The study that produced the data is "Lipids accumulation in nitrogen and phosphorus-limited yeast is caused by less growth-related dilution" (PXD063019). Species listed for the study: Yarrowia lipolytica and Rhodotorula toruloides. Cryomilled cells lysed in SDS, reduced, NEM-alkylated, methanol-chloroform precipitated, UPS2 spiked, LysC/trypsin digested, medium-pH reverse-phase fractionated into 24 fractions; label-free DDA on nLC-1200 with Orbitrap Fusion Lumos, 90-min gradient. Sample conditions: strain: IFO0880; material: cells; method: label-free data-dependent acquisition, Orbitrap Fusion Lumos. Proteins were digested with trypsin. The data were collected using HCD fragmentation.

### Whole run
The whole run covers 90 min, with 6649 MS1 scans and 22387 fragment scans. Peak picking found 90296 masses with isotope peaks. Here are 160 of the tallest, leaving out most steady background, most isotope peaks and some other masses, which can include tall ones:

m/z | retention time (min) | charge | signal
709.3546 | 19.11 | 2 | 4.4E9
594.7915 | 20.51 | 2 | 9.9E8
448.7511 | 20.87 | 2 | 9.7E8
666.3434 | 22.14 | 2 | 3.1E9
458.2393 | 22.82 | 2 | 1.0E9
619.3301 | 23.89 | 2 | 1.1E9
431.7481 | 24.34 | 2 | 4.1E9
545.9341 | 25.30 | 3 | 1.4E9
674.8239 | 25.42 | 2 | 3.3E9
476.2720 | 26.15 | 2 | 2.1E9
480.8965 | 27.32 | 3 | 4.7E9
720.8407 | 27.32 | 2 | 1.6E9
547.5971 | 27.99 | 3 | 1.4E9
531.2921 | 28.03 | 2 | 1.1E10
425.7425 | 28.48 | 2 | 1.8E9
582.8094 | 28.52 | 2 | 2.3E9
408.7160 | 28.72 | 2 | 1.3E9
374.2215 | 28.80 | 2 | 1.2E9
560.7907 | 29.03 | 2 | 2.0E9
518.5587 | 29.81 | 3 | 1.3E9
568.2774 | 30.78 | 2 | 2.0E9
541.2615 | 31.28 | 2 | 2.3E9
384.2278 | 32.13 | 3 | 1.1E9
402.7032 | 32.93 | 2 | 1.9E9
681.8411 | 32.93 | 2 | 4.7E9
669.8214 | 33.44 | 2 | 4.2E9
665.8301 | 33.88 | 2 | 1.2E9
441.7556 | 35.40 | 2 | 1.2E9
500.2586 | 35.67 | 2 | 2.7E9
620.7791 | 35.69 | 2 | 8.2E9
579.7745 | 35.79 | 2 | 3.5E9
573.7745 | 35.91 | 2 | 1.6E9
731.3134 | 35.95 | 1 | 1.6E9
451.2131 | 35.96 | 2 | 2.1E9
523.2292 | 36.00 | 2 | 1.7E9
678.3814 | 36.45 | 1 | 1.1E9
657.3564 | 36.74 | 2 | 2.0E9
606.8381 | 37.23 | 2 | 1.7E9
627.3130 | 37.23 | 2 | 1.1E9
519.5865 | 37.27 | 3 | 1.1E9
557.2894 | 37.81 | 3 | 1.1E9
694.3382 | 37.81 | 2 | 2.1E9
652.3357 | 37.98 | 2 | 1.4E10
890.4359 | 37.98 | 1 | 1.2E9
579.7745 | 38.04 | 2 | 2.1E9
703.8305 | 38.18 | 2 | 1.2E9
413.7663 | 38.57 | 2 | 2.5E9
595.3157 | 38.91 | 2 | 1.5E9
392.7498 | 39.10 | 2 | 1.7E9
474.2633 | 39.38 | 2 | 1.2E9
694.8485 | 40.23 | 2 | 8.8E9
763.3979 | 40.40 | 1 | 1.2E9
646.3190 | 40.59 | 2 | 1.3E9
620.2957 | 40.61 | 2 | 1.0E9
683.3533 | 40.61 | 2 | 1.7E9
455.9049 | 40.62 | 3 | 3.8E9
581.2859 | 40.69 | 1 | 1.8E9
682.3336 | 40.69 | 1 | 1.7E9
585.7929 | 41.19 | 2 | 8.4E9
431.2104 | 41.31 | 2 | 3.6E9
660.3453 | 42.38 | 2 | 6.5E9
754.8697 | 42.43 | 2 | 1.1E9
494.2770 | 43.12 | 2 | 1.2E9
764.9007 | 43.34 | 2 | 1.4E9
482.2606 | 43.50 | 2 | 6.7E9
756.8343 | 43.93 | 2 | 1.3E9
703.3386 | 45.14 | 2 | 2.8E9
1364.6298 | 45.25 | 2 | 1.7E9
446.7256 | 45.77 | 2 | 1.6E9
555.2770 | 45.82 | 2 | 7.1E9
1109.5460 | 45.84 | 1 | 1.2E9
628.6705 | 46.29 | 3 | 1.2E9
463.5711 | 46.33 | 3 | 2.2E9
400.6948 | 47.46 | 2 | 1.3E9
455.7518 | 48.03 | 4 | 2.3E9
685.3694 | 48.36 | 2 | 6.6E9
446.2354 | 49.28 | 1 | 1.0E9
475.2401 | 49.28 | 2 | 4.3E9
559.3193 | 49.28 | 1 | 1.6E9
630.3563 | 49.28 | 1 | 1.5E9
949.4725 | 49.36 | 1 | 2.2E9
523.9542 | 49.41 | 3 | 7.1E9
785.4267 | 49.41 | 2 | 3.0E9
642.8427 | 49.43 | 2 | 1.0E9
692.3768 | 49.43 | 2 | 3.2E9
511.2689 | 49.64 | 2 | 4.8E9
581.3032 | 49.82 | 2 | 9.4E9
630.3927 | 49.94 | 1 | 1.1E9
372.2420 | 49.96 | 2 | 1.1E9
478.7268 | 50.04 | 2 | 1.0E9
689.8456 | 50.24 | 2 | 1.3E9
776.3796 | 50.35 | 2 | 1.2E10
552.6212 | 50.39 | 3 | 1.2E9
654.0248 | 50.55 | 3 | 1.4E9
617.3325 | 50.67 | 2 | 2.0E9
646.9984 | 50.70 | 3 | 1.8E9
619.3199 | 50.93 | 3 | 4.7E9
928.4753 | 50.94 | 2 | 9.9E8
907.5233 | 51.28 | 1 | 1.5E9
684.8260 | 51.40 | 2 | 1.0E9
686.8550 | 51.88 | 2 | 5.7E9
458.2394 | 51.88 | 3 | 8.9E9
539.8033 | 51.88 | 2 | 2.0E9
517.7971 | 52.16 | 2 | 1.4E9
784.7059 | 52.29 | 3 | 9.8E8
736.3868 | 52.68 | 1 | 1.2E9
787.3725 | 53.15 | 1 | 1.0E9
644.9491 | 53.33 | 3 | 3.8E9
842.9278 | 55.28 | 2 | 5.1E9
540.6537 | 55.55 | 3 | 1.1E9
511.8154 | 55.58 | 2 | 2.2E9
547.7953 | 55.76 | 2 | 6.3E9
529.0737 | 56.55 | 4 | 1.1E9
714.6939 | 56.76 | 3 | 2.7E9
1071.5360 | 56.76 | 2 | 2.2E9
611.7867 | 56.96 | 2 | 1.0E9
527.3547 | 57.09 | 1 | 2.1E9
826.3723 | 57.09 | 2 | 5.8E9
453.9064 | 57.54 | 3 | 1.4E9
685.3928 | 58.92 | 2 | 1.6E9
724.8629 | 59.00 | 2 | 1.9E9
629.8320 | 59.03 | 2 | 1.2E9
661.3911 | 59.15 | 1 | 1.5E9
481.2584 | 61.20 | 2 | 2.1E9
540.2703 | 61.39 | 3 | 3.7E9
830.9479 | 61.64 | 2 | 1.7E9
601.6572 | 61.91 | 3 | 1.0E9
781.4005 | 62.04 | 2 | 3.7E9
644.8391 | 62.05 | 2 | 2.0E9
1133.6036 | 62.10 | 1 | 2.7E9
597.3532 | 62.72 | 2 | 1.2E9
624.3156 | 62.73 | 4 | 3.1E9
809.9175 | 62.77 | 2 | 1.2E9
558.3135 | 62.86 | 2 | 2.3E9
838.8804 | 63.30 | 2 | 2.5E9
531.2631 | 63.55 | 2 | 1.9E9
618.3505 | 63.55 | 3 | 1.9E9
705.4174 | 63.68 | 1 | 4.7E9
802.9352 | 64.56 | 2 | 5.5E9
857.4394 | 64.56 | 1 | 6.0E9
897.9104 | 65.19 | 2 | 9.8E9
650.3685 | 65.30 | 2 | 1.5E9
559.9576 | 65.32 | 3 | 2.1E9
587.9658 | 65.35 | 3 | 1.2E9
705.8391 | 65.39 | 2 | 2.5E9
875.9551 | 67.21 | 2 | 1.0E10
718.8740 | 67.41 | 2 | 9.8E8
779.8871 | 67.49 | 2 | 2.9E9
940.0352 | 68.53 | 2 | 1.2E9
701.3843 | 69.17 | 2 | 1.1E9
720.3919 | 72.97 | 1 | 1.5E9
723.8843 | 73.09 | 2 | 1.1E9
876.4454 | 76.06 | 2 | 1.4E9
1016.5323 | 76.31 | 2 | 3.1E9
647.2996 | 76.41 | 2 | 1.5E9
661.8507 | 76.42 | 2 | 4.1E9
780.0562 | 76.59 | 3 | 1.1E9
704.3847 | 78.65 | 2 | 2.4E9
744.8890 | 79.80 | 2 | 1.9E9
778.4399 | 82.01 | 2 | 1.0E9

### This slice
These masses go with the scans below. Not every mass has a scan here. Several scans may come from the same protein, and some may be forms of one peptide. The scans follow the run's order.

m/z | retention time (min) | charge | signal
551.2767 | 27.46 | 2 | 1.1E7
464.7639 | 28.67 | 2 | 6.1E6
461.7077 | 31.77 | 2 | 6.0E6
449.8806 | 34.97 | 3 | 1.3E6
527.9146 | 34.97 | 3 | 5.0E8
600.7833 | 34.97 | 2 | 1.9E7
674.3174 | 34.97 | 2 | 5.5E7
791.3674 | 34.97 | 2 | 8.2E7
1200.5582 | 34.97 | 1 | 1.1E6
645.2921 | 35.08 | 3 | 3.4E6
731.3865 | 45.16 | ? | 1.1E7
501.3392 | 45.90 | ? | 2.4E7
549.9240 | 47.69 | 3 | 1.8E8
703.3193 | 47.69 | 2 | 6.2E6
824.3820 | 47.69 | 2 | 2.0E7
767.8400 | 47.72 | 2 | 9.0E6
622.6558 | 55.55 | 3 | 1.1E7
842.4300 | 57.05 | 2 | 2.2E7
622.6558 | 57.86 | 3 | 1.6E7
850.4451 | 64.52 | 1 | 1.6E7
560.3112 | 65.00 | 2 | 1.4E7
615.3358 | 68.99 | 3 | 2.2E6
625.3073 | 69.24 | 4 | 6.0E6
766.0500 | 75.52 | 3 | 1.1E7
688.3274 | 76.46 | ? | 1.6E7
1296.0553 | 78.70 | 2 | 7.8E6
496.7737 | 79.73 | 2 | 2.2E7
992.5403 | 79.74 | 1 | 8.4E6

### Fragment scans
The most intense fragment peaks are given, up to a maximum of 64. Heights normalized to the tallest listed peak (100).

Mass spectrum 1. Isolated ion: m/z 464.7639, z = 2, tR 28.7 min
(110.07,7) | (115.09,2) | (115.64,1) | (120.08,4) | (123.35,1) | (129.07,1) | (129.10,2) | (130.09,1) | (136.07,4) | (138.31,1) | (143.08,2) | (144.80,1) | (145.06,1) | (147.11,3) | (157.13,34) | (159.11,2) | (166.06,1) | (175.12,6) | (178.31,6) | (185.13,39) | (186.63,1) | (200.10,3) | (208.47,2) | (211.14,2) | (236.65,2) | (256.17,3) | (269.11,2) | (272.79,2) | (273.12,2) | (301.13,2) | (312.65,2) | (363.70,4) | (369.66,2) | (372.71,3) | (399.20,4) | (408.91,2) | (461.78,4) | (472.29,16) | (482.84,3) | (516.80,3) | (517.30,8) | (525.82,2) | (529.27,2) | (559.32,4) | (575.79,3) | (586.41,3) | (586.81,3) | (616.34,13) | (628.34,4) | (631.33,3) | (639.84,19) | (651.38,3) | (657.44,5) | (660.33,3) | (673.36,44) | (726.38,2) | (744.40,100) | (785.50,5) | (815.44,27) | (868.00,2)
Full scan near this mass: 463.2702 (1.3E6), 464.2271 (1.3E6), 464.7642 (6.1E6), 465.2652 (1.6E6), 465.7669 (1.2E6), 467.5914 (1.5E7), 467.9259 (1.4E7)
Matched peaks: int. AA-CO 115.09; int. AG 129.07; int. AA 143.08; int. GS 145.06; a2 157.13; y1 175.12; b2 185.13; int. AAG 200.10; b3 256.17; int. AGGS 273.12; y8-H2O^2 363.70; y8^2 372.71; y4 472.29; y5 559.32; y6 616.34; y7 673.36; y8-H2O 726.38; y8 744.40; y9 815.44
Likeliest peptide: LAAGGSPSLR
How sure: 99%
From: WD40-repeat-containing domain protein (AAT19DRAFT_13176, A0A2T0ADT8)

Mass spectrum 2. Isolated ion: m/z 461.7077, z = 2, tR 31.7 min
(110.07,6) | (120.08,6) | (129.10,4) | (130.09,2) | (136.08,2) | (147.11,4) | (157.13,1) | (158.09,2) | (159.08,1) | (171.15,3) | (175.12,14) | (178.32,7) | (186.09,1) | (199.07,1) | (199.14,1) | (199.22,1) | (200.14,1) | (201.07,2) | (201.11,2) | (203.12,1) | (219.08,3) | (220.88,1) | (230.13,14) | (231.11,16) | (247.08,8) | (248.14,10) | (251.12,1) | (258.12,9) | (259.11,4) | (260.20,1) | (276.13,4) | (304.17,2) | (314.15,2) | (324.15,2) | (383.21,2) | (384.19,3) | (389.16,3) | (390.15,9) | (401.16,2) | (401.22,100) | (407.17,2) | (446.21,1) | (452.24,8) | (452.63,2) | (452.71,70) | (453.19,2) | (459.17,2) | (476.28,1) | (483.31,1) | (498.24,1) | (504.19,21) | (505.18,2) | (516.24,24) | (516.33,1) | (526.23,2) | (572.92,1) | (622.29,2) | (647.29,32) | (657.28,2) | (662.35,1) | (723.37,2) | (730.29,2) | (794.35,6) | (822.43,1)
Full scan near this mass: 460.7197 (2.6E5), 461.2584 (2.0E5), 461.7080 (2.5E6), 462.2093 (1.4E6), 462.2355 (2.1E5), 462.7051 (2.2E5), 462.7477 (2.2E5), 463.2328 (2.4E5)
Matched peaks: imm(F) 120.08; y1-NH3 158.09; y1 175.12; int. MD-CO 219.08; int. MD 247.08; a2 248.14; b2-H2O 258.12; b2-NH3 259.11; b2 276.13; y2 304.17; y5^2 324.15; y3-H2O 383.21; y3-NH3 384.19; b3-H2O 389.16; b3-NH3 390.15; y3 401.22; b3 407.17; parent-H2O^2 452.71; parent-NH3^2 453.19; y4-H2O 498.24; b4-H2O 504.19; b4-NH3 505.18; y4 516.24; y5 647.29; b6-H2O 730.29; y6 794.35
Likeliest peptide: QFMDPER
How sure: 99%
From: a variant or close relative of Tryptophan--tRNA ligase, cytoplasmic (RHTO0S_10e04874g, A0A061BDP6)

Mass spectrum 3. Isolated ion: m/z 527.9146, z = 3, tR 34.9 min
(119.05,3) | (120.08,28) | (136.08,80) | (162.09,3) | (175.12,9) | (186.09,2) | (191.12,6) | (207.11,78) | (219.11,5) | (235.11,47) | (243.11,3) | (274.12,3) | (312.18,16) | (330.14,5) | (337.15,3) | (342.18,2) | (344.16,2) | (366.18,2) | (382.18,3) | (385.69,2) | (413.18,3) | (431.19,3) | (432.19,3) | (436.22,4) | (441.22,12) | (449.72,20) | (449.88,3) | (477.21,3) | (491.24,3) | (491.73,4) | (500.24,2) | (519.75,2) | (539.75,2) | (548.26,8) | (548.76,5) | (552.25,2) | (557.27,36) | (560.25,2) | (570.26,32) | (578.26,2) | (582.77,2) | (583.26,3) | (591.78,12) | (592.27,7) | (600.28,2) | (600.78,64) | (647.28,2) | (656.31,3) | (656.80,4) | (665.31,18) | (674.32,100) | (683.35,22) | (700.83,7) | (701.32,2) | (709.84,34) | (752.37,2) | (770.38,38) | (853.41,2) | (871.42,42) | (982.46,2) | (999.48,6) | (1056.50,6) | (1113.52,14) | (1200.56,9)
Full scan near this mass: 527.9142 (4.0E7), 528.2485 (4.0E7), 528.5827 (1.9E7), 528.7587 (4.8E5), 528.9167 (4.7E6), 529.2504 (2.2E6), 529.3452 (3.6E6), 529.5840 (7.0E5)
Matched peaks: imm(F) 120.08; imm(Y) 136.08; y1 175.12; int. GQ 186.09; int. AF-CO 191.12; a2 207.11; int. AF 219.11; b2 235.11; int. GGQ 243.11; y2 312.18; int. SGGQ 330.14; y5^2 342.18; int. GGQT 344.16; b3 382.18; y6^2 385.69; y7^2 436.22; y3 441.22; y12^3 449.88; y8-H2O^2 491.24; y8-NH3^2 491.73; y8^2 500.24; y9-H2O^2 519.75; y10-H2O^2 548.26; y10-NH3^2 548.76; y4-H2O 552.25; y10^2 557.27; y4 570.26; y11-H2O^2 591.78; y11-NH3^2 592.27; y11^2 600.78; y12-H2O^2 665.31; y12^2 674.32; y5 683.35; y13-H2O^2 700.83; y13-NH3^2 701.32; y13^2 709.84; y6-H2O 752.37; y6 770.38; y7-H2O 853.41; y7 871.42; y8-NH3 982.46; y8 999.48; y9 1056.50; y10 1113.52; y11 1200.56
Likeliest peptide: YAFSGGQTSIEEHR
How sure: 99%
From: Tryptophan--tRNA ligase, cytoplasmic (RHTO0S_10e04874g, A0A061BDP6)

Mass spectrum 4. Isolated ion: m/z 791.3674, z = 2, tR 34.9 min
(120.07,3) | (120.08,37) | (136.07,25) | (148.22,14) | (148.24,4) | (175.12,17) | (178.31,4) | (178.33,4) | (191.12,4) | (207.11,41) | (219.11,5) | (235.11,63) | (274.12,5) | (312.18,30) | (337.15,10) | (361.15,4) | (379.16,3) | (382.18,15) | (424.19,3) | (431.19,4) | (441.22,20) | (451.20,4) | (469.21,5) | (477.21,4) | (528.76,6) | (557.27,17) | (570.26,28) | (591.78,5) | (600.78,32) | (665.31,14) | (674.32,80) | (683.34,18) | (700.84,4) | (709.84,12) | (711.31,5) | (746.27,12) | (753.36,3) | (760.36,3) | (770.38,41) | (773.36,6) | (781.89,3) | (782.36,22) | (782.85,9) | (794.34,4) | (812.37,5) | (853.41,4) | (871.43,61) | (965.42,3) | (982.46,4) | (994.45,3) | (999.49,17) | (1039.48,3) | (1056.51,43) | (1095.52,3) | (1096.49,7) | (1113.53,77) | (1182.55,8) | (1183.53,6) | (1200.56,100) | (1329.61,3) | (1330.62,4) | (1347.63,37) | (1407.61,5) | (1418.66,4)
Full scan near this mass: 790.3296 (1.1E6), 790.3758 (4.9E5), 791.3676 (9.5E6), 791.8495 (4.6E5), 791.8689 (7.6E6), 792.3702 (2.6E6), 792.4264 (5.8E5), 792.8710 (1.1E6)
Same neutral mass as scan 3, at another charge and at about the same time. Shared peaks include that scan's y8, y9, y10, y10^2, y11, y11^2, y12^2 and y13^2.
Matched peaks: imm(F) 120.08; imm(Y) 136.07; y1 175.12; int. AF-CO 191.12; a2 207.11; int. AF 219.11; b2 235.11; y2 312.18; b3 382.18; y3 441.22; b4-H2O 451.20; b4 469.21; y9^2 528.76; y10^2 557.27; y4 570.26; y11-H2O^2 591.78; y11^2 600.78; y12-H2O^2 665.31; y12^2 674.32; y5 683.34; y13-H2O^2 700.84; y13^2 709.84; b7 711.31; y6-NH3 753.36; y6 770.38; parent-H2O^2 782.36; parent-NH3^2 782.85; b8-H2O 794.34; y7 871.43; y8-NH3 982.46; y8 999.49; y9-NH3 1039.48; y9 1056.51; y10-H2O 1095.52; y10 1113.53; y11-H2O 1182.55; y11-NH3 1183.53; y11 1200.56; y12-H2O 1329.61; y12-H2O M+1 1330.62; y12 1347.63; b13 1407.61; y13 1418.66
Likeliest peptide: YAFSGGQTSIEEHR
How sure: 99%
From: Tryptophan--tRNA ligase, cytoplasmic (RHTO0S_10e04874g, A0A061BDP6)

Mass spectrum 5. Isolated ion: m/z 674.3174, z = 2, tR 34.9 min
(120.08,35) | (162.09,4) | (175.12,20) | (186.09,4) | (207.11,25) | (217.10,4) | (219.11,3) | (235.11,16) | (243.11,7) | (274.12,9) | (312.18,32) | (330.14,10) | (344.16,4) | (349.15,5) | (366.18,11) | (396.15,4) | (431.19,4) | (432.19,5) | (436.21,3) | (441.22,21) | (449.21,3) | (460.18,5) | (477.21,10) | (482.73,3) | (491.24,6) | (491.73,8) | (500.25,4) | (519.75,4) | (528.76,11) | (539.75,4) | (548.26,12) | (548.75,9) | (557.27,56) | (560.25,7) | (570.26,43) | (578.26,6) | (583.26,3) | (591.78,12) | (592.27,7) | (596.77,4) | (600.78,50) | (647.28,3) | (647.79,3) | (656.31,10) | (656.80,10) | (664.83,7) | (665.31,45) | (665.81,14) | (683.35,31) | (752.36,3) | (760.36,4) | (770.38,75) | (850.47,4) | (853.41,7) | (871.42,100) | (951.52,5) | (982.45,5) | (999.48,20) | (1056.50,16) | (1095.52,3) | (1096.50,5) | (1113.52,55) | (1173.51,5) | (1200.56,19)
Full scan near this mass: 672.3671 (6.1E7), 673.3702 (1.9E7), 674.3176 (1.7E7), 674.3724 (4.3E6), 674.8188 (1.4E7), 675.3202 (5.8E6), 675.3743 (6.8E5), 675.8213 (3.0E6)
Relative to scan 4, the neutral mass is about 234.10 Da lighter. The two peak together, so the shorter may have broken off the longer in the ion source. The peaks in common include scan 4's y7, y8, y9, y9^2, y10, y10^2, y11 and y11^2. Moved by the same mass: scan 4's b4 to 235.11 (b2 here), b7 to 477.21 (b5 here), b13 to 1173.51 (b11 here).
Matched peaks: imm(F) 120.08; y1 175.12; int. GQ 186.09; a2 207.11; b2-H2O 217.10; b2 235.11; int. GGQ 243.11; b3-H2O 274.12; y2 312.18; int. SGGQ 330.14; int. GGQT 344.16; b4 349.15; int. EEH 396.15; y7^2 436.21; y3 441.22; a5 449.21; b5-NH3 460.18; b5 477.21; y8-H2O^2 491.24; y8-NH3^2 491.73; y8^2 500.25; y9-H2O^2 519.75; y9^2 528.76; y10-H2O^2 548.26; y10-NH3^2 548.75; y10^2 557.27; b6-H2O 560.25; y4 570.26; b6 578.26; y11-H2O^2 591.78; y11-NH3^2 592.27; y11^2 600.78; b7-H2O 647.28; parent-H2O^2 665.31; parent-NH3^2 665.81; y5 683.35; y6-H2O 752.36; b8-H2O 760.36; y6 770.38; y7-H2O 853.41; y7 871.42; y8-NH3 982.45; y8 999.48; y9 1056.50; y10-H2O 1095.52; y10-NH3 1096.50; y10 1113.52; b11 1173.51; y11 1200.56
Likeliest peptide: FSGGQTSIEEHR
How sure: 99%
From: Tryptophan--tRNA ligase, cytoplasmic (RHTO0S_10e04874g, A0A061BDP6)

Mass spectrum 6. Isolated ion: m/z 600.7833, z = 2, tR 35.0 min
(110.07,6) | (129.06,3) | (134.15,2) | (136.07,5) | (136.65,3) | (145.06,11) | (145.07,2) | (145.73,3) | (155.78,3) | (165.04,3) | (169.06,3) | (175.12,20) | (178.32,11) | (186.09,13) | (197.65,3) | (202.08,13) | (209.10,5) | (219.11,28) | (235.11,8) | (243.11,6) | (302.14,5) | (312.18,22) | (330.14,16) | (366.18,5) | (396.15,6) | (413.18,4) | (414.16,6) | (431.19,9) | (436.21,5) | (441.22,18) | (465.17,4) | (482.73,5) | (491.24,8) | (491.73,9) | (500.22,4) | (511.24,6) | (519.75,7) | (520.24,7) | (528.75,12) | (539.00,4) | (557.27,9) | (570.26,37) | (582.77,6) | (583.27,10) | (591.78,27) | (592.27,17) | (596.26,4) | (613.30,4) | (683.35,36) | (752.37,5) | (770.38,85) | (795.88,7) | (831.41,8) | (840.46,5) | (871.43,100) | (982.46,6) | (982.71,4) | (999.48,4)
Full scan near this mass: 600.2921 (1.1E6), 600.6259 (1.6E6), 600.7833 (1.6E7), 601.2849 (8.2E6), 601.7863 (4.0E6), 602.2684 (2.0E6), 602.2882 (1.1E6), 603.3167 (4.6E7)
Relative to scan 5, this peptide measures about 147.07 Da lighter. The two peak together, so the shorter may have broken off the longer in the ion source. Shared peaks include scan 5's y4, y5, y6, y7, y7^2, y8, y9^2 and y10^2. Moved by the same mass: that scan's b4 to 202.08 (b3 here), b5 to 330.14 (b4 here), b6 to 431.19 (b5 here).
Matched peaks: imm(H) 110.07; b2 145.06; y1 175.12; int. GQ 186.09; b3 202.08; int. GGQ 243.11; a4 302.14; y2 312.18; b4 330.14; b5-H2O 413.18; b5-NH3 414.16; b5 431.19; y7^2 436.21; y3 441.22; y8-H2O^2 491.24; y8-NH3^2 491.73; y9-H2O^2 519.75; y9-NH3^2 520.24; y9^2 528.75; y10^2 557.27; y4 570.26; parent-H2O^2 591.78; parent-NH3^2 592.27; y5 683.35; y6-H2O 752.37; y6 770.38; y7 871.43; y8-NH3 982.46; y8 999.48
Likeliest peptide: SGGQTSIEEHR
How sure: 99%
From: Tryptophan--tRNA ligase, cytoplasmic (RHTO0S_10e04874g, A0A061BDP6)

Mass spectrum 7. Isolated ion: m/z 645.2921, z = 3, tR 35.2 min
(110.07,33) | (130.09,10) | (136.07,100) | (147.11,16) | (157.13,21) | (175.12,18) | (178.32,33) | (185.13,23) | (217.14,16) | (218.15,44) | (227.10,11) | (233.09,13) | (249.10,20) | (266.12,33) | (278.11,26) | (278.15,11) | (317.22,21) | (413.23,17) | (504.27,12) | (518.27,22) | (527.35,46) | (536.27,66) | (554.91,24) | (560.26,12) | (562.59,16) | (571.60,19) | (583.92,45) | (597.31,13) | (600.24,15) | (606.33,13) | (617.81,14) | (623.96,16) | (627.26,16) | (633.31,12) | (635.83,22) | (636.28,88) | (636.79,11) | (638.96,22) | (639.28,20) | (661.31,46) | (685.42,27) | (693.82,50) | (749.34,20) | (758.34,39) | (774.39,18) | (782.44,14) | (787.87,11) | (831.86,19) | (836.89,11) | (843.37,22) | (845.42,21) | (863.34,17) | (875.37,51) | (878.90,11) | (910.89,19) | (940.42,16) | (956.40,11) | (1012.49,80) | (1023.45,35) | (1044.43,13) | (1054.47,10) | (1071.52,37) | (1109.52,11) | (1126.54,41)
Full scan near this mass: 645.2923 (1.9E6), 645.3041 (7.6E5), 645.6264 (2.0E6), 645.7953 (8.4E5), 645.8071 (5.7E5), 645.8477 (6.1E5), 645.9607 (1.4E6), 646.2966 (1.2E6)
Matched peaks: imm(H) 110.07; a2 157.13; y1 175.12; b2 185.13; y3 413.23; y9-CH4SO^2 504.27; y9^2 536.27; y14^3 554.91; y4 560.26; y15^3 583.92; y5-CH4SO 597.31; parent-CH4SO^3 623.96; parent-H2O^3 639.28; y5 661.31; y12^2 693.82; y13-H2O^2 749.34; y13^2 758.34; y6 774.39; y14^2 831.86; y7 845.42; b8 863.34; y15^2 875.37; y16^2 910.89; y9 1071.52
Likeliest peptide: LASM(+15.99)EGEEPEALTM(+15.99)THR
How sure: 99%
From: Tryptophan--tRNA ligase, cytoplasmic (RHTO0S_10e04874g, A0A061BDP6)

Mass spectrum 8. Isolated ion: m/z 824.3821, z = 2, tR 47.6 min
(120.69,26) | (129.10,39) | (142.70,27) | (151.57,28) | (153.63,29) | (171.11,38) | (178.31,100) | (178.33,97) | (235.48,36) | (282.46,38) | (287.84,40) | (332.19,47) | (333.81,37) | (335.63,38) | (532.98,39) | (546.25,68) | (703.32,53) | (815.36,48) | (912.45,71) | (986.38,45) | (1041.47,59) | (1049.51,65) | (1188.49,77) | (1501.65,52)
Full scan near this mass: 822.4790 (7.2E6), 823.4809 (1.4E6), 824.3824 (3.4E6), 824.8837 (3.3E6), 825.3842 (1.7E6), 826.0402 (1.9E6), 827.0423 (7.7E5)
Matched peaks: y1-H2O 129.10; y3 332.19; y11^2 703.32; y8 912.45; b8 1041.47; y9 1049.51; b9 1188.49; b12 1501.65
Likeliest peptide: LEQC(+125.05)HSFAFQNAK
How sure: 99%
From: Tryptophan--tRNA ligase, cytoplasmic (RHTO0S_10e04874g, A0A061BDP6)

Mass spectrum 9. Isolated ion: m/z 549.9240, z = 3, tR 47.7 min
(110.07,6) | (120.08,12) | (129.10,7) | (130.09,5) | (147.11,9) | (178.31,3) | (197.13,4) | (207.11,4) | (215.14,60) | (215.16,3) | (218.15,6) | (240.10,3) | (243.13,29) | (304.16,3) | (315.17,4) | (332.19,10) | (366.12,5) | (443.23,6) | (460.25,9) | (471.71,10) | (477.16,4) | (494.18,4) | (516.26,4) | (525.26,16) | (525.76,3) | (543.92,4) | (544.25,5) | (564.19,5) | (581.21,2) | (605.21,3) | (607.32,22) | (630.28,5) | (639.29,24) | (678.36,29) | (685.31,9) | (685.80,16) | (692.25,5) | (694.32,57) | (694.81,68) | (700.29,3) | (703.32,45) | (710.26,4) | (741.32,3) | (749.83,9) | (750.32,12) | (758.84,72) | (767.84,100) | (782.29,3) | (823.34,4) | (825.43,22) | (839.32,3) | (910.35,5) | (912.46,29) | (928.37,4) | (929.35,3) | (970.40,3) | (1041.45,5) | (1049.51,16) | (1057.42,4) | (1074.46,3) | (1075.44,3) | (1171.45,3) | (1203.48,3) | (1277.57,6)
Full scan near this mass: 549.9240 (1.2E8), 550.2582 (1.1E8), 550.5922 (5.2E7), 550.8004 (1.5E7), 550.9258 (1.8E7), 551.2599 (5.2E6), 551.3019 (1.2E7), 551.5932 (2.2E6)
Same neutral mass as scan 8, at another charge and at about the same time. Shared peaks include scan 8's b8, y3, y8, y9 and y11^2.
Matched peaks: imm(H) 110.07; imm(F) 120.08; y1-H2O 129.10; y1-NH3 130.09; y1 147.11; a2 215.14; y2 218.15; b2 243.13; y5^2 304.16; y3-NH3 315.17; y3 332.19; int. C(+125.05)H 366.12; y4-NH3 443.23; y4 460.25; int. QC(+125.05)H 494.18; y9-H2O^2 516.26; y9^2 525.26; parent-H2O^3 543.92; parent-NH3^3 544.25; int. QC(+125.05)HS 581.21; y5 607.32; y10-H2O^2 630.28; y10^2 639.29; y6 678.36; y11-H2O^2 694.32; y11-NH3^2 694.81; y11^2 703.32; y12-H2O^2 758.84; y12^2 767.84; b6 823.34; y7 825.43; y8 912.46; b7 970.40; b8 1041.45; y9 1049.51; y10 1277.57
Likeliest peptide: LEQC(+125.05)HSFAFQNAK
How sure: 99%
From: Tryptophan--tRNA ligase, cytoplasmic (RHTO0S_10e04874g, A0A061BDP6)

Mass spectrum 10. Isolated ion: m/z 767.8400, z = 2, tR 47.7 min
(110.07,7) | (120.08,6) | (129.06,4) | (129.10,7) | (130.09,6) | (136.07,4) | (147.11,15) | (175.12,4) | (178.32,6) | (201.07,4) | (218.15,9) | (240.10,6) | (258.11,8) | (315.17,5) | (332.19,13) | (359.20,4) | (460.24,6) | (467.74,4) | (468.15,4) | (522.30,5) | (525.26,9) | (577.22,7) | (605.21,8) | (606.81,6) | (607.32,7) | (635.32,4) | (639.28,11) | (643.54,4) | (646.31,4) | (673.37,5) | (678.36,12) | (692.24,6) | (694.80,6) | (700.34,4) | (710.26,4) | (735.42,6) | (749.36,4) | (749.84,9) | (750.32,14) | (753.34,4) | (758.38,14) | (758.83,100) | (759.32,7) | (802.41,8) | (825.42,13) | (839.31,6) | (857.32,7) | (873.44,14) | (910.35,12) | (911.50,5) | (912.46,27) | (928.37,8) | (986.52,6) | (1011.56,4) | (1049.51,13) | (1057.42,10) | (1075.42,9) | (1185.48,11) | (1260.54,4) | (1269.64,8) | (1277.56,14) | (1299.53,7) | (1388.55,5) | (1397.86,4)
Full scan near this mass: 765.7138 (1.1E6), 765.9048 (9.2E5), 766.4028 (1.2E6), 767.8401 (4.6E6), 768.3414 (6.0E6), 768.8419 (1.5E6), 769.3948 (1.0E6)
Relative to scan 8, this peptide measures about 113.08 Da lighter. The two peak together, so the shorter may have broken off the longer in the ion source. The peaks in common include scan 8's y3, y8 and y9. Shifted by that mass: that scan's b8 to 928.37 (b7 here), b9 to 1075.42 (b8 here), b12 to 1388.55 (b11 here).
Matched peaks: imm(H) 110.07; imm(F) 120.08; y1-H2O 129.10; y1-NH3 130.09; y1 147.11; y2 218.15; b2-H2O 240.10; b2 258.11; y3-NH3 315.17; y3 332.19; y4 460.24; b3-H2O 468.15; y9^2 525.26; b4-H2O 605.21; y5 607.32; y10^2 639.28; y6 678.36; b5-H2O 692.24; b11^2 694.80; b5 710.26; parent-H2O^2 758.83; parent-NH3^2 759.32; y7 825.42; b6-H2O 839.31; b6 857.32; b7-H2O 910.35; y8 912.46; b7 928.37; y9 1049.51; b8-H2O 1057.42; b8 1075.42; b9-H2O 1185.48; y10-NH3 1260.54; y10 1277.56; b10-H2O 1299.53; b11 1388.55
Likeliest peptide: EQC(+125.05)HSFAFQNAK
How sure: 99%
From: Tryptophan--tRNA ligase, cytoplasmic (RHTO0S_10e04874g, A0A061BDP6)

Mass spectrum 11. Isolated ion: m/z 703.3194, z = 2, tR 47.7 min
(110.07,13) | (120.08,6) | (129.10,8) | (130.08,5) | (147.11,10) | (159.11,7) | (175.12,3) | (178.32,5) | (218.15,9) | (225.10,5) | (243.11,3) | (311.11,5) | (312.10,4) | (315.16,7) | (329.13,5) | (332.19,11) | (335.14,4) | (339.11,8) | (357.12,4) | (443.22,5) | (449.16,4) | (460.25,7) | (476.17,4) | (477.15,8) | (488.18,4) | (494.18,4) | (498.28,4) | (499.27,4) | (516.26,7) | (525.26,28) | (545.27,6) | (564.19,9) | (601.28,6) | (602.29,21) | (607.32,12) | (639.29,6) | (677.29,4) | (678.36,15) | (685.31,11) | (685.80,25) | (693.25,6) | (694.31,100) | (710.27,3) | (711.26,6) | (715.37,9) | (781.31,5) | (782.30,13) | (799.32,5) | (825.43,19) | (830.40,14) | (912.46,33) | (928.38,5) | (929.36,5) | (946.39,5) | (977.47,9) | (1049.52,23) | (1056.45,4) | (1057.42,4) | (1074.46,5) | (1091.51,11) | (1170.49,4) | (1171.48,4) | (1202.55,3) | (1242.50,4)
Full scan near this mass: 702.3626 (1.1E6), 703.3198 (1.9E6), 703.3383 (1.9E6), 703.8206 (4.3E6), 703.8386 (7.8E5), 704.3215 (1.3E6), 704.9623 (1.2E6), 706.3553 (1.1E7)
Relative to scan 10, this peptide measures about 129.04 Da lighter. The two peak together, so the shorter may have broken off the longer in the ion source. Recurring here: scan 10's y4, y5, y6, y7, y8, y9, y9^2 and y10^2. Moved by the same mass: that scan's b7 to 799.32 (b6 here), b8 to 946.39 (b7 here).
Matched peaks: imm(H) 110.07; imm(F) 120.08; y1-H2O 129.10; y1-NH3 130.08; y1 147.11; y2 218.15; int. HS 225.10; int. QN 243.11; y3-NH3 315.16; a2 329.13; y3 332.19; b2-H2O 339.11; b2 357.12; y4-NH3 443.22; y4 460.25; b3-H2O 476.17; b3-NH3 477.15; b3 494.18; y9-H2O^2 516.26; y9^2 525.26; b4-NH3 564.19; y5 607.32; y10^2 639.29; y6 678.36; parent-H2O^2 694.31; b5-H2O 710.27; b5-NH3 711.26; b6-H2O 781.31; b6-NH3 782.30; b6 799.32; y7 825.43; y8 912.46; b7-H2O 928.38; b7-NH3 929.36; b7 946.39; y9 1049.52; b8-H2O 1056.45; b8-NH3 1057.42; b10-NH3 1242.50
Likeliest peptide: QC(+125.05)HSFAFQNAK
How sure: 99%
From: Tryptophan--tRNA ligase, cytoplasmic (RHTO0S_10e04874g, A0A061BDP6)

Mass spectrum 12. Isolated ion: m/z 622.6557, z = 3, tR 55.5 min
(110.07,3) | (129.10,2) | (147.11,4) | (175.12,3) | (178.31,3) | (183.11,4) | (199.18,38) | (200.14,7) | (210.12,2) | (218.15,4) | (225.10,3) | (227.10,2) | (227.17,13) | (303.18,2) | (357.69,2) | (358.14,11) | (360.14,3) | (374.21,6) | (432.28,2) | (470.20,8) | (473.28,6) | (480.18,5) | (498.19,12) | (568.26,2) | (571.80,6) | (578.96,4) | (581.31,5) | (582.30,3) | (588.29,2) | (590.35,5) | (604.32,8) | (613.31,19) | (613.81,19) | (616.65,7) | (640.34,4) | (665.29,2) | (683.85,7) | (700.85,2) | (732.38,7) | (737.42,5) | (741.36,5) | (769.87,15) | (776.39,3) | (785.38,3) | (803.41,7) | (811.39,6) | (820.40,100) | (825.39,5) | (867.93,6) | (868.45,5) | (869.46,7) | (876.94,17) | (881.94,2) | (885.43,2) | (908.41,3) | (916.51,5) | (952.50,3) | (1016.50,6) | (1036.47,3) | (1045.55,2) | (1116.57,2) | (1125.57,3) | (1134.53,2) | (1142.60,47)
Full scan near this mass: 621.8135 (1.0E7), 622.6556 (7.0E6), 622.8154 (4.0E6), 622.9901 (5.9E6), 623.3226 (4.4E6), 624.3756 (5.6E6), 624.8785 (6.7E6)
Matched peaks: imm(H) 110.07; y1 175.12; a2 199.18; int. SH 225.10; int. PE 227.10; b2 227.17; y2 303.18; y3 374.21; y4 473.28; y10^2 571.80; y5 604.32; parent-H2O^3 616.65; y11^2 640.34; y12^2 683.85; y6 732.38; y13^2 741.36; y14^2 769.87; y7 803.41; y15-H2O^2 811.39; y15^2 820.40; y16-H2O^2 867.93; y16^2 876.94; y8 916.51; y9 1045.55; b11-H2O 1116.57; y10-NH3 1125.57; y10 1142.60
Likeliest peptide: LLTGN(+0.98)SHPELAQMVAQR
How sure: 99%
From: ribose-phosphate diphosphokinase (RHTO0S_04e01794g, A0A061AWN5)

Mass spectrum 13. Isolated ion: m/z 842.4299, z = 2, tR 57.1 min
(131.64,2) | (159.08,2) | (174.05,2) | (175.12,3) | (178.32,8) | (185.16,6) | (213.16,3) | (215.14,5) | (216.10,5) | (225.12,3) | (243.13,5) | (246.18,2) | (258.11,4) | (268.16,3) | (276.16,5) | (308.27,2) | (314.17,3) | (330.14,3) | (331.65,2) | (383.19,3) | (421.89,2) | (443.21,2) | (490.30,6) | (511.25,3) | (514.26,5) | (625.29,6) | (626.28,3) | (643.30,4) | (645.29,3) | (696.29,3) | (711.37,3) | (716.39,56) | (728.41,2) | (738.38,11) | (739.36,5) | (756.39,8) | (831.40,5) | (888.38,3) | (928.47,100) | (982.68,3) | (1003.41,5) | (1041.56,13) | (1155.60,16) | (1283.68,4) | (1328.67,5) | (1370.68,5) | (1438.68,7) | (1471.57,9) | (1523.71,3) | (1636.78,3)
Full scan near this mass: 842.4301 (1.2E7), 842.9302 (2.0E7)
Matched peaks: int. AS 159.08; y1 175.12; a2 215.14; int. SQ 216.10; b2-H2O 225.12; b2 243.13; y2 276.16; b3 314.17; int. SQN 330.14; b4-H2O 383.19; y4 490.30; b5-H2O 511.25; b6-H2O 625.29; b6-NH3 626.28; b6 643.30; y6 716.39; b7-H2O 738.38; b7-NH3 739.36; b7 756.39; y8 928.47; y9 1041.56; y10 1155.60; y12 1370.68
Likeliest peptide: ELASQNLPDPETITR
How sure: 99%
From: Tryptophan--tRNA ligase, cytoplasmic (RHTO0S_10e04874g, A0A061BDP6)

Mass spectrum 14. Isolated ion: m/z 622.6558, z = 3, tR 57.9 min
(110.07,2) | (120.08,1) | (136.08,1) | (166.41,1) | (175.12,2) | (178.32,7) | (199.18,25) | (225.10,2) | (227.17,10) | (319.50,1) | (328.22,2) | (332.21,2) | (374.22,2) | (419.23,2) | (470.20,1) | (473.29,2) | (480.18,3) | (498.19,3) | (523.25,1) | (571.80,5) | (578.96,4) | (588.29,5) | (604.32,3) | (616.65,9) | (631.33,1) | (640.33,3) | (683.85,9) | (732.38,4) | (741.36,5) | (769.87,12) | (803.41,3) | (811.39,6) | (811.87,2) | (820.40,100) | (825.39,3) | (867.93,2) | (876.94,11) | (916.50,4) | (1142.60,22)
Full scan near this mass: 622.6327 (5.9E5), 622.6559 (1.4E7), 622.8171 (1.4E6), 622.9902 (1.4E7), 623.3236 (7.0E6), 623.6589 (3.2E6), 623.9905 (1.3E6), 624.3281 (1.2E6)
The same precursor as scan 12, but 2 min later. The peaks in common include that scan's y10, y10^2, y11^2, y12^2, y13^2, y14^2, y15^2 and y16^2.
Matched peaks: imm(H) 110.07; y1 175.12; a2 199.18; int. SH 225.10; b2 227.17; b3 328.22; y3 374.22; y4 473.29; y10^2 571.80; y5 604.32; parent-H2O^3 616.65; y11-H2O^2 631.33; y11^2 640.33; y12^2 683.85; y6 732.38; y13^2 741.36; y14^2 769.87; y7 803.41; y15-H2O^2 811.39; y15^2 820.40; y16-H2O^2 867.93; y16^2 876.94; y8 916.50; y10 1142.60
Likeliest peptide: LLTGN(+0.98)SHPELAQMVAQR
How sure: 99%
From: ribose-phosphate diphosphokinase (RHTO0S_04e01794g, A0A061AWN5)

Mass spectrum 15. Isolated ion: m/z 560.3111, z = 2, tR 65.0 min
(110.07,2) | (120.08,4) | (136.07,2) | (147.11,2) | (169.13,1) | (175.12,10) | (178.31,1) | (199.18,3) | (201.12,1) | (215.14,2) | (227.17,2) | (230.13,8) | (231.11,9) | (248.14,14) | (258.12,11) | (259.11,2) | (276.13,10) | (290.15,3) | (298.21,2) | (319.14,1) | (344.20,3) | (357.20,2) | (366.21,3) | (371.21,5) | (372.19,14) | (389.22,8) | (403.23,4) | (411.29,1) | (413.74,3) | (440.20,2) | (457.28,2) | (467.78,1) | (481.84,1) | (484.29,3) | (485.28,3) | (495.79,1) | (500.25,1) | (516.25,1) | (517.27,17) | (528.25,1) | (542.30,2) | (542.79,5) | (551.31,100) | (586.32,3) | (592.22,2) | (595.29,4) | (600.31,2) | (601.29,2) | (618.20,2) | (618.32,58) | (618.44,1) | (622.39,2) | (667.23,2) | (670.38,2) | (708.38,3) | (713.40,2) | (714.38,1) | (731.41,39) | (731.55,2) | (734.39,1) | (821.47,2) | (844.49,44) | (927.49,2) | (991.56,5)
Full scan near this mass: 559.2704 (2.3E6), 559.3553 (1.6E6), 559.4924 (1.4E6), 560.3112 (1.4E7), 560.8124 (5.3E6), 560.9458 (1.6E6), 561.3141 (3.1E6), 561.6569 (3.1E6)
Matched peaks: imm(F) 120.08; y1 175.12; int. LL-CO 199.18; int. LT 215.14; int. LL 227.17; a2 248.14; b2-H2O 258.12; b2-NH3 259.11; b2 276.13; y2 290.15; y6-H2O^2 357.20; y6^2 366.21; b3-H2O 371.21; b3-NH3 372.19; b3 389.22; y3 403.23; y7-H2O^2 413.74; b4-H2O 484.29; b4-NH3 485.28; y4-NH3 500.25; y4 517.27; parent-H2O^2 551.31; b5-NH3 586.32; y5-H2O 600.31; y5-NH3 601.29; y5 618.32; y6-H2O 713.40; y6-NH3 714.38; y6 731.41; y7 844.49; b8-H2O 927.49; y8 991.56
Likeliest peptide: QFLLTNLDR
How sure: 99%
From: Alpha/Beta hydrolase fold (FGENESH: predicted gene_15.199, A0A0K3CQS3)

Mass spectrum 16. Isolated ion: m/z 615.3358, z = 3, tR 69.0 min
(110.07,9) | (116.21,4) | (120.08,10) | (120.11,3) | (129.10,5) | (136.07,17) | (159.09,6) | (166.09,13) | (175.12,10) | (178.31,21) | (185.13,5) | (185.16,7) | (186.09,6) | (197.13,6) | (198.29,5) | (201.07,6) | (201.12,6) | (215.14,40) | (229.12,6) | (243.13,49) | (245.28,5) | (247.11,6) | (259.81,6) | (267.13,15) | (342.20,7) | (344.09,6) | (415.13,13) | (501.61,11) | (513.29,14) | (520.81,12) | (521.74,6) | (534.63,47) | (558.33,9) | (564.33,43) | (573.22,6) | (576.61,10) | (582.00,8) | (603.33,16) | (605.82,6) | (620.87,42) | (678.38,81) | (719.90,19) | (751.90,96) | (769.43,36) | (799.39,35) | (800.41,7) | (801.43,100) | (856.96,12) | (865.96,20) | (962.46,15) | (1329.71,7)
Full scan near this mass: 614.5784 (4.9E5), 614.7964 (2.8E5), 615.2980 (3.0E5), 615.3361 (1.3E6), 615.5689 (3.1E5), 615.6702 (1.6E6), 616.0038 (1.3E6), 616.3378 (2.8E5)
Matched peaks: y1 175.12; int. LA 185.13; int. PV 197.13; int. IS 201.12; a2 215.14; int. EV 229.12; b2 243.13; int. VM(+15.99) 247.11; b3 342.20; y13^3 501.61; y9^2 520.81; y14^3 534.63; y10^2 564.33; y11^2 620.87; y12^2 678.38; y13-CH4SO^2 719.90; y13^2 751.90; y14-CH4SO^2 769.43; y14^2 801.43; y15^2 865.96
Likeliest peptide: LEVM(+15.99)DISPVLAESIRR
How sure: 99%
From: ribose-phosphate diphosphokinase (RHTO0S_04e01794g, A0A061AWN5)

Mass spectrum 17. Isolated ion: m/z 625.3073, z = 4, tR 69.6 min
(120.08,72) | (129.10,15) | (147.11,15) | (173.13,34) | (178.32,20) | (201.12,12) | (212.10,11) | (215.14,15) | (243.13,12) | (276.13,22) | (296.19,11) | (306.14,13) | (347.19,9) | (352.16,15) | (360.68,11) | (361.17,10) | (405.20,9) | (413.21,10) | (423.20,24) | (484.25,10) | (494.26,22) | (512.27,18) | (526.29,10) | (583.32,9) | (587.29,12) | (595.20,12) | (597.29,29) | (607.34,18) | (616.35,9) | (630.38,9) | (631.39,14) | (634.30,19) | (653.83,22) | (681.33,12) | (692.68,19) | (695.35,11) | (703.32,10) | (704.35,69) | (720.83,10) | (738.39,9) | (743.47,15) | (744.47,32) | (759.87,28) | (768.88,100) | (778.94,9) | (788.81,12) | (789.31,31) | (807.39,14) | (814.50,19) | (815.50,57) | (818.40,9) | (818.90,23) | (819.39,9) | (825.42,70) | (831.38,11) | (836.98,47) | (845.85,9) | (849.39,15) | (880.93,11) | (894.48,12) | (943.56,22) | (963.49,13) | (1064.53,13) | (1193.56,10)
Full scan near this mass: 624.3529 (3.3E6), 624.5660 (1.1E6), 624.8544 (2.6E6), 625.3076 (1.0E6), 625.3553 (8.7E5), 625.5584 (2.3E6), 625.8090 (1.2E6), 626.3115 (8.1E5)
Matched peaks: imm(F) 120.08; y1-H2O 129.10; y1 147.11; int. PN 212.10; int. TL 215.14; int. LE 243.13; b2 276.13; y3 347.19; b3-H2O 405.20; b3 423.20; y4 484.25; y5 583.32; y10^2 597.29; b5 634.30; y11^2 653.83; y18^3 692.68; y12-H2O^2 695.35; b6-H2O 703.32; y12^2 704.35; y13-H2O^2 759.87; y13^2 768.88; y14^2 825.42; b7-H2O 831.38; b7 849.39; y15-NH3^2 880.93; y8 963.49; y9 1064.53; y10 1193.56
Likeliest peptide: QFFPNSQLETLETGHWVHAEK
How sure: 99%
From: Alpha/Beta hydrolase fold (FGENESH: predicted gene_15.199, A0A0K3CQS3)

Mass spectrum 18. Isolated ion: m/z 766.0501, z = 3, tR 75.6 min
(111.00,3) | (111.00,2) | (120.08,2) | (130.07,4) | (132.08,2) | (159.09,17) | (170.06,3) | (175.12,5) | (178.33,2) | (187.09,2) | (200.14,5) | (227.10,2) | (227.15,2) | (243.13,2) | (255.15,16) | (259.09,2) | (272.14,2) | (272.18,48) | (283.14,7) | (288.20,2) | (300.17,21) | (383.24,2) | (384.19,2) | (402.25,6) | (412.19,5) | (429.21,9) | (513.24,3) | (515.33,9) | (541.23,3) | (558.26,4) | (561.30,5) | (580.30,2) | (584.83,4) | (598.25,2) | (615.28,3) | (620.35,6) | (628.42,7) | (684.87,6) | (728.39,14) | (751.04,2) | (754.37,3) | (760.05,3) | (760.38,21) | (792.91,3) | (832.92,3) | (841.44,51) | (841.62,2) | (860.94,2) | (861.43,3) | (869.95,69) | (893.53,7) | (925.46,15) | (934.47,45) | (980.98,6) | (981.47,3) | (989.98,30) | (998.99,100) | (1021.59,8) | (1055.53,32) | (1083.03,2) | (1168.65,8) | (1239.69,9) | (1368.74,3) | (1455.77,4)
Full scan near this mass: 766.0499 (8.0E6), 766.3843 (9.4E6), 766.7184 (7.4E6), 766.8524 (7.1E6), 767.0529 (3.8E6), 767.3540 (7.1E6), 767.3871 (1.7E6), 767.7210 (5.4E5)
Matched peaks: imm(F) 120.08; imm(W) 159.09; y1 175.12; int. PE 227.10; int. LE 243.13; int. EE 259.09; a2 272.18; y2 288.20; b2 300.17; y6^2 383.24; y3 402.25; b3 429.21; y4 515.33; b4 558.26; y9^2 584.83; b5 615.28; y10^2 620.35; y5 628.42; y11^2 684.87; y12^2 728.39; parent-H2O^3 760.05; parent-NH3^3 760.38; y13^2 792.91; y14-NH3^2 832.92; y14^2 841.44; y15-H2O^2 860.94; y15-NH3^2 861.43; y15^2 869.95; y7 893.53; y16-H2O^2 925.46; y16^2 934.47; y17-H2O^2 989.98; y17^2 998.99; y8 1021.59; y18^2 1055.53; y9 1168.65; y10 1239.69; y11 1368.74; y12 1455.77
Likeliest peptide: WLEEGPESEAFQQHLLNIR
How sure: 99%
From: Terpene cyclase/mutase family member (FGENESH: predicted gene_1.780, A0A0K3C5H0)

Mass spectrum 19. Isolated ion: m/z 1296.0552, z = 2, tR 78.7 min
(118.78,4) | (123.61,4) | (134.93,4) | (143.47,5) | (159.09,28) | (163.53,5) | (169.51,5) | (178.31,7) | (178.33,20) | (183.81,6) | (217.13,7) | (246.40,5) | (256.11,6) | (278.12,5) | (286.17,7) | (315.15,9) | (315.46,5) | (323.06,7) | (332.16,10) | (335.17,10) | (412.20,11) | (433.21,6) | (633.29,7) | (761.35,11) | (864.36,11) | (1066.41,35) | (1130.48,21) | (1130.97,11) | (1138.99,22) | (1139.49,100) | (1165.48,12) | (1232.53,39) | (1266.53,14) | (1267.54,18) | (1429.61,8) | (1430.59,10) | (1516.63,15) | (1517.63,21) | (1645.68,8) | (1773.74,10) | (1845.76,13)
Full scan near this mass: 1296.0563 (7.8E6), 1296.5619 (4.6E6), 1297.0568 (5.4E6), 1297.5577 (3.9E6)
Matched peaks: imm(W) 159.09; b3 315.15; int. PFS 332.16; y3 335.17; b4 412.20; int. PFST 433.21; int. PFSTAE 633.29; y7 864.36; y9 1066.41; y20-NH3^2 1130.48; y20^2 1138.99; y10 1165.48; y11 1266.53; y22^2 1267.54; y12 1429.61; y13 1516.63; y13 M+1 1517.63; y15 1773.74
Likeliest peptide: GAWPFSTAEQSYTVSDC(+125.05)TAEGMK
How sure: 99%
From: Terpene cyclase/mutase family member (FGENESH: predicted gene_1.780, A0A0K3C5H0)

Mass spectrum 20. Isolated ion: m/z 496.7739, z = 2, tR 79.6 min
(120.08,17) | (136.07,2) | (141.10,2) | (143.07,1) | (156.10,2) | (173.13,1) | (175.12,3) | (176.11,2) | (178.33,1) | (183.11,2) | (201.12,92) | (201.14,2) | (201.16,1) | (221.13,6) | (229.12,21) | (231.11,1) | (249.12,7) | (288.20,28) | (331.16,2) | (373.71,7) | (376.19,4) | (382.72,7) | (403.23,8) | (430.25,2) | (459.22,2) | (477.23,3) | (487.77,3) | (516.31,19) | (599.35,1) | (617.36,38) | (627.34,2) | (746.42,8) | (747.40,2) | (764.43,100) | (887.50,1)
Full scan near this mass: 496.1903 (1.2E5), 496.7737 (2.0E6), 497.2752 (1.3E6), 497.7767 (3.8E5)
Matched peaks: imm(F) 120.08; y1 175.12; a2 201.12; int. FT-CO 221.13; b2 229.12; int. FT-H2O 231.11; int. FT 249.12; y2 288.20; y6-H2O^2 373.71; b3 376.19; y6^2 382.72; y3 403.23; y7-H2O^2 430.25; b4-H2O 459.22; b4 477.23; parent-H2O^2 487.77; y4 516.31; y5-H2O 599.35; y5 617.36; y6-H2O 746.42; y6-NH3 747.40; y6 764.43
Likeliest peptide: DIFTLDLR
How sure: 99%
From: Alpha/Beta hydrolase fold (FGENESH: predicted gene_15.199, A0A0K3CQS3)

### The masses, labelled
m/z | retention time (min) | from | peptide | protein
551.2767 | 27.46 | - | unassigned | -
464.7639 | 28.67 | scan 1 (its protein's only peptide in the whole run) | LAAGGSPSLR | WD40-repeat-containing domain protein (A0A2T0ADT8) (rests on one peptide)
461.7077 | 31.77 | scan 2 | QFMDPER | a variant or close relative of Tryptophan--tRNA ligase, cytoplasmic (A0A061BDP6)
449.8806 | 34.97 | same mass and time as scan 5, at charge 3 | FSGGQTSIEEHR | Tryptophan--tRNA ligase, cytoplasmic (A0A061BDP6)
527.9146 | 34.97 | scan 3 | YAFSGGQTSIEEHR | Tryptophan--tRNA ligase, cytoplasmic (A0A061BDP6)
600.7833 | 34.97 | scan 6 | SGGQTSIEEHR | Tryptophan--tRNA ligase, cytoplasmic (A0A061BDP6)
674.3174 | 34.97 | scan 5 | FSGGQTSIEEHR | Tryptophan--tRNA ligase, cytoplasmic (A0A061BDP6)
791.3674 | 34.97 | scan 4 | YAFSGGQTSIEEHR | Tryptophan--tRNA ligase, cytoplasmic (A0A061BDP6)
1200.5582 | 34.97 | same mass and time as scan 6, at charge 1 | SGGQTSIEEHR | Tryptophan--tRNA ligase, cytoplasmic (A0A061BDP6)
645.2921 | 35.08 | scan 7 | LASM(+15.99)EGEEPEALTM(+15.99)THR | Tryptophan--tRNA ligase, cytoplasmic (A0A061BDP6)
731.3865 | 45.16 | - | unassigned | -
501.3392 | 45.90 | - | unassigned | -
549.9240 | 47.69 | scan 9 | LEQC(+125.05)HSFAFQNAK | Tryptophan--tRNA ligase, cytoplasmic (A0A061BDP6)
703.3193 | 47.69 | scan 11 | QC(+125.05)HSFAFQNAK | Tryptophan--tRNA ligase, cytoplasmic (A0A061BDP6)
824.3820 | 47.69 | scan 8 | LEQC(+125.05)HSFAFQNAK | Tryptophan--tRNA ligase, cytoplasmic (A0A061BDP6)
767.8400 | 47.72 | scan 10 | EQC(+125.05)HSFAFQNAK | Tryptophan--tRNA ligase, cytoplasmic (A0A061BDP6)
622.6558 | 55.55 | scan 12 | LLTGN(+0.98)SHPELAQMVAQR | ribose-phosphate diphosphokinase (A0A061AWN5)
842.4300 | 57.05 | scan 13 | ELASQNLPDPETITR | Tryptophan--tRNA ligase, cytoplasmic (A0A061BDP6)
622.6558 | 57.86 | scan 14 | LLTGN(+0.98)SHPELAQMVAQR | ribose-phosphate diphosphokinase (A0A061AWN5)
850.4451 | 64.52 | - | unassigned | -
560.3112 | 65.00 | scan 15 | QFLLTNLDR | Alpha/Beta hydrolase fold (A0A0K3CQS3)
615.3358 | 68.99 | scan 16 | LEVM(+15.99)DISPVLAESIRR | ribose-phosphate diphosphokinase (A0A061AWN5)
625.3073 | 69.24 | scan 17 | QFFPNSQLETLETGHWVHAEK | Alpha/Beta hydrolase fold (A0A0K3CQS3)
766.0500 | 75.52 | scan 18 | WLEEGPESEAFQQHLLNIR | Terpene cyclase/mutase family member (A0A0K3C5H0)
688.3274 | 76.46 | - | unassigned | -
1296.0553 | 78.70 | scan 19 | GAWPFSTAEQSYTVSDC(+125.05)TAEGMK | Terpene cyclase/mutase family member (A0A0K3C5H0)
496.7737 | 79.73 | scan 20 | DIFTLDLR | Alpha/Beta hydrolase fold (A0A0K3CQS3)
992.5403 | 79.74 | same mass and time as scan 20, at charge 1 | DIFTLDLR | Alpha/Beta hydrolase fold (A0A0K3CQS3)

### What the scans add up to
- Scans 2, 3, 4, 5, 6, 7, 8, 9, 10, 11 and 13: 9 peptides of Tryptophan--tRNA ligase, cytoplasmic (RHTO0S_10e04874g, A0A061BDP6) or of its close relatives.
- Scans 12, 14 and 16: 2 peptides of ribose-phosphate diphosphokinase (RHTO0S_04e01794g, A0A061AWN5). These scans cover residues 9-25 and 348-363 of its 375 residues.
- Scans 15, 17 and 20: 3 peptides of Alpha/Beta hydrolase fold (FGENESH: predicted gene_15.199, A0A0K3CQS3). These scans cover residues 75-82, 193-201 and 289-309 of its 323 residues.
- Scans 18 and 19: 2 peptides of Terpene cyclase/mutase family member (FGENESH: predicted gene_1.780, A0A0K3C5H0). These scans cover residues 369-387 and 461-483 of its 745 residues.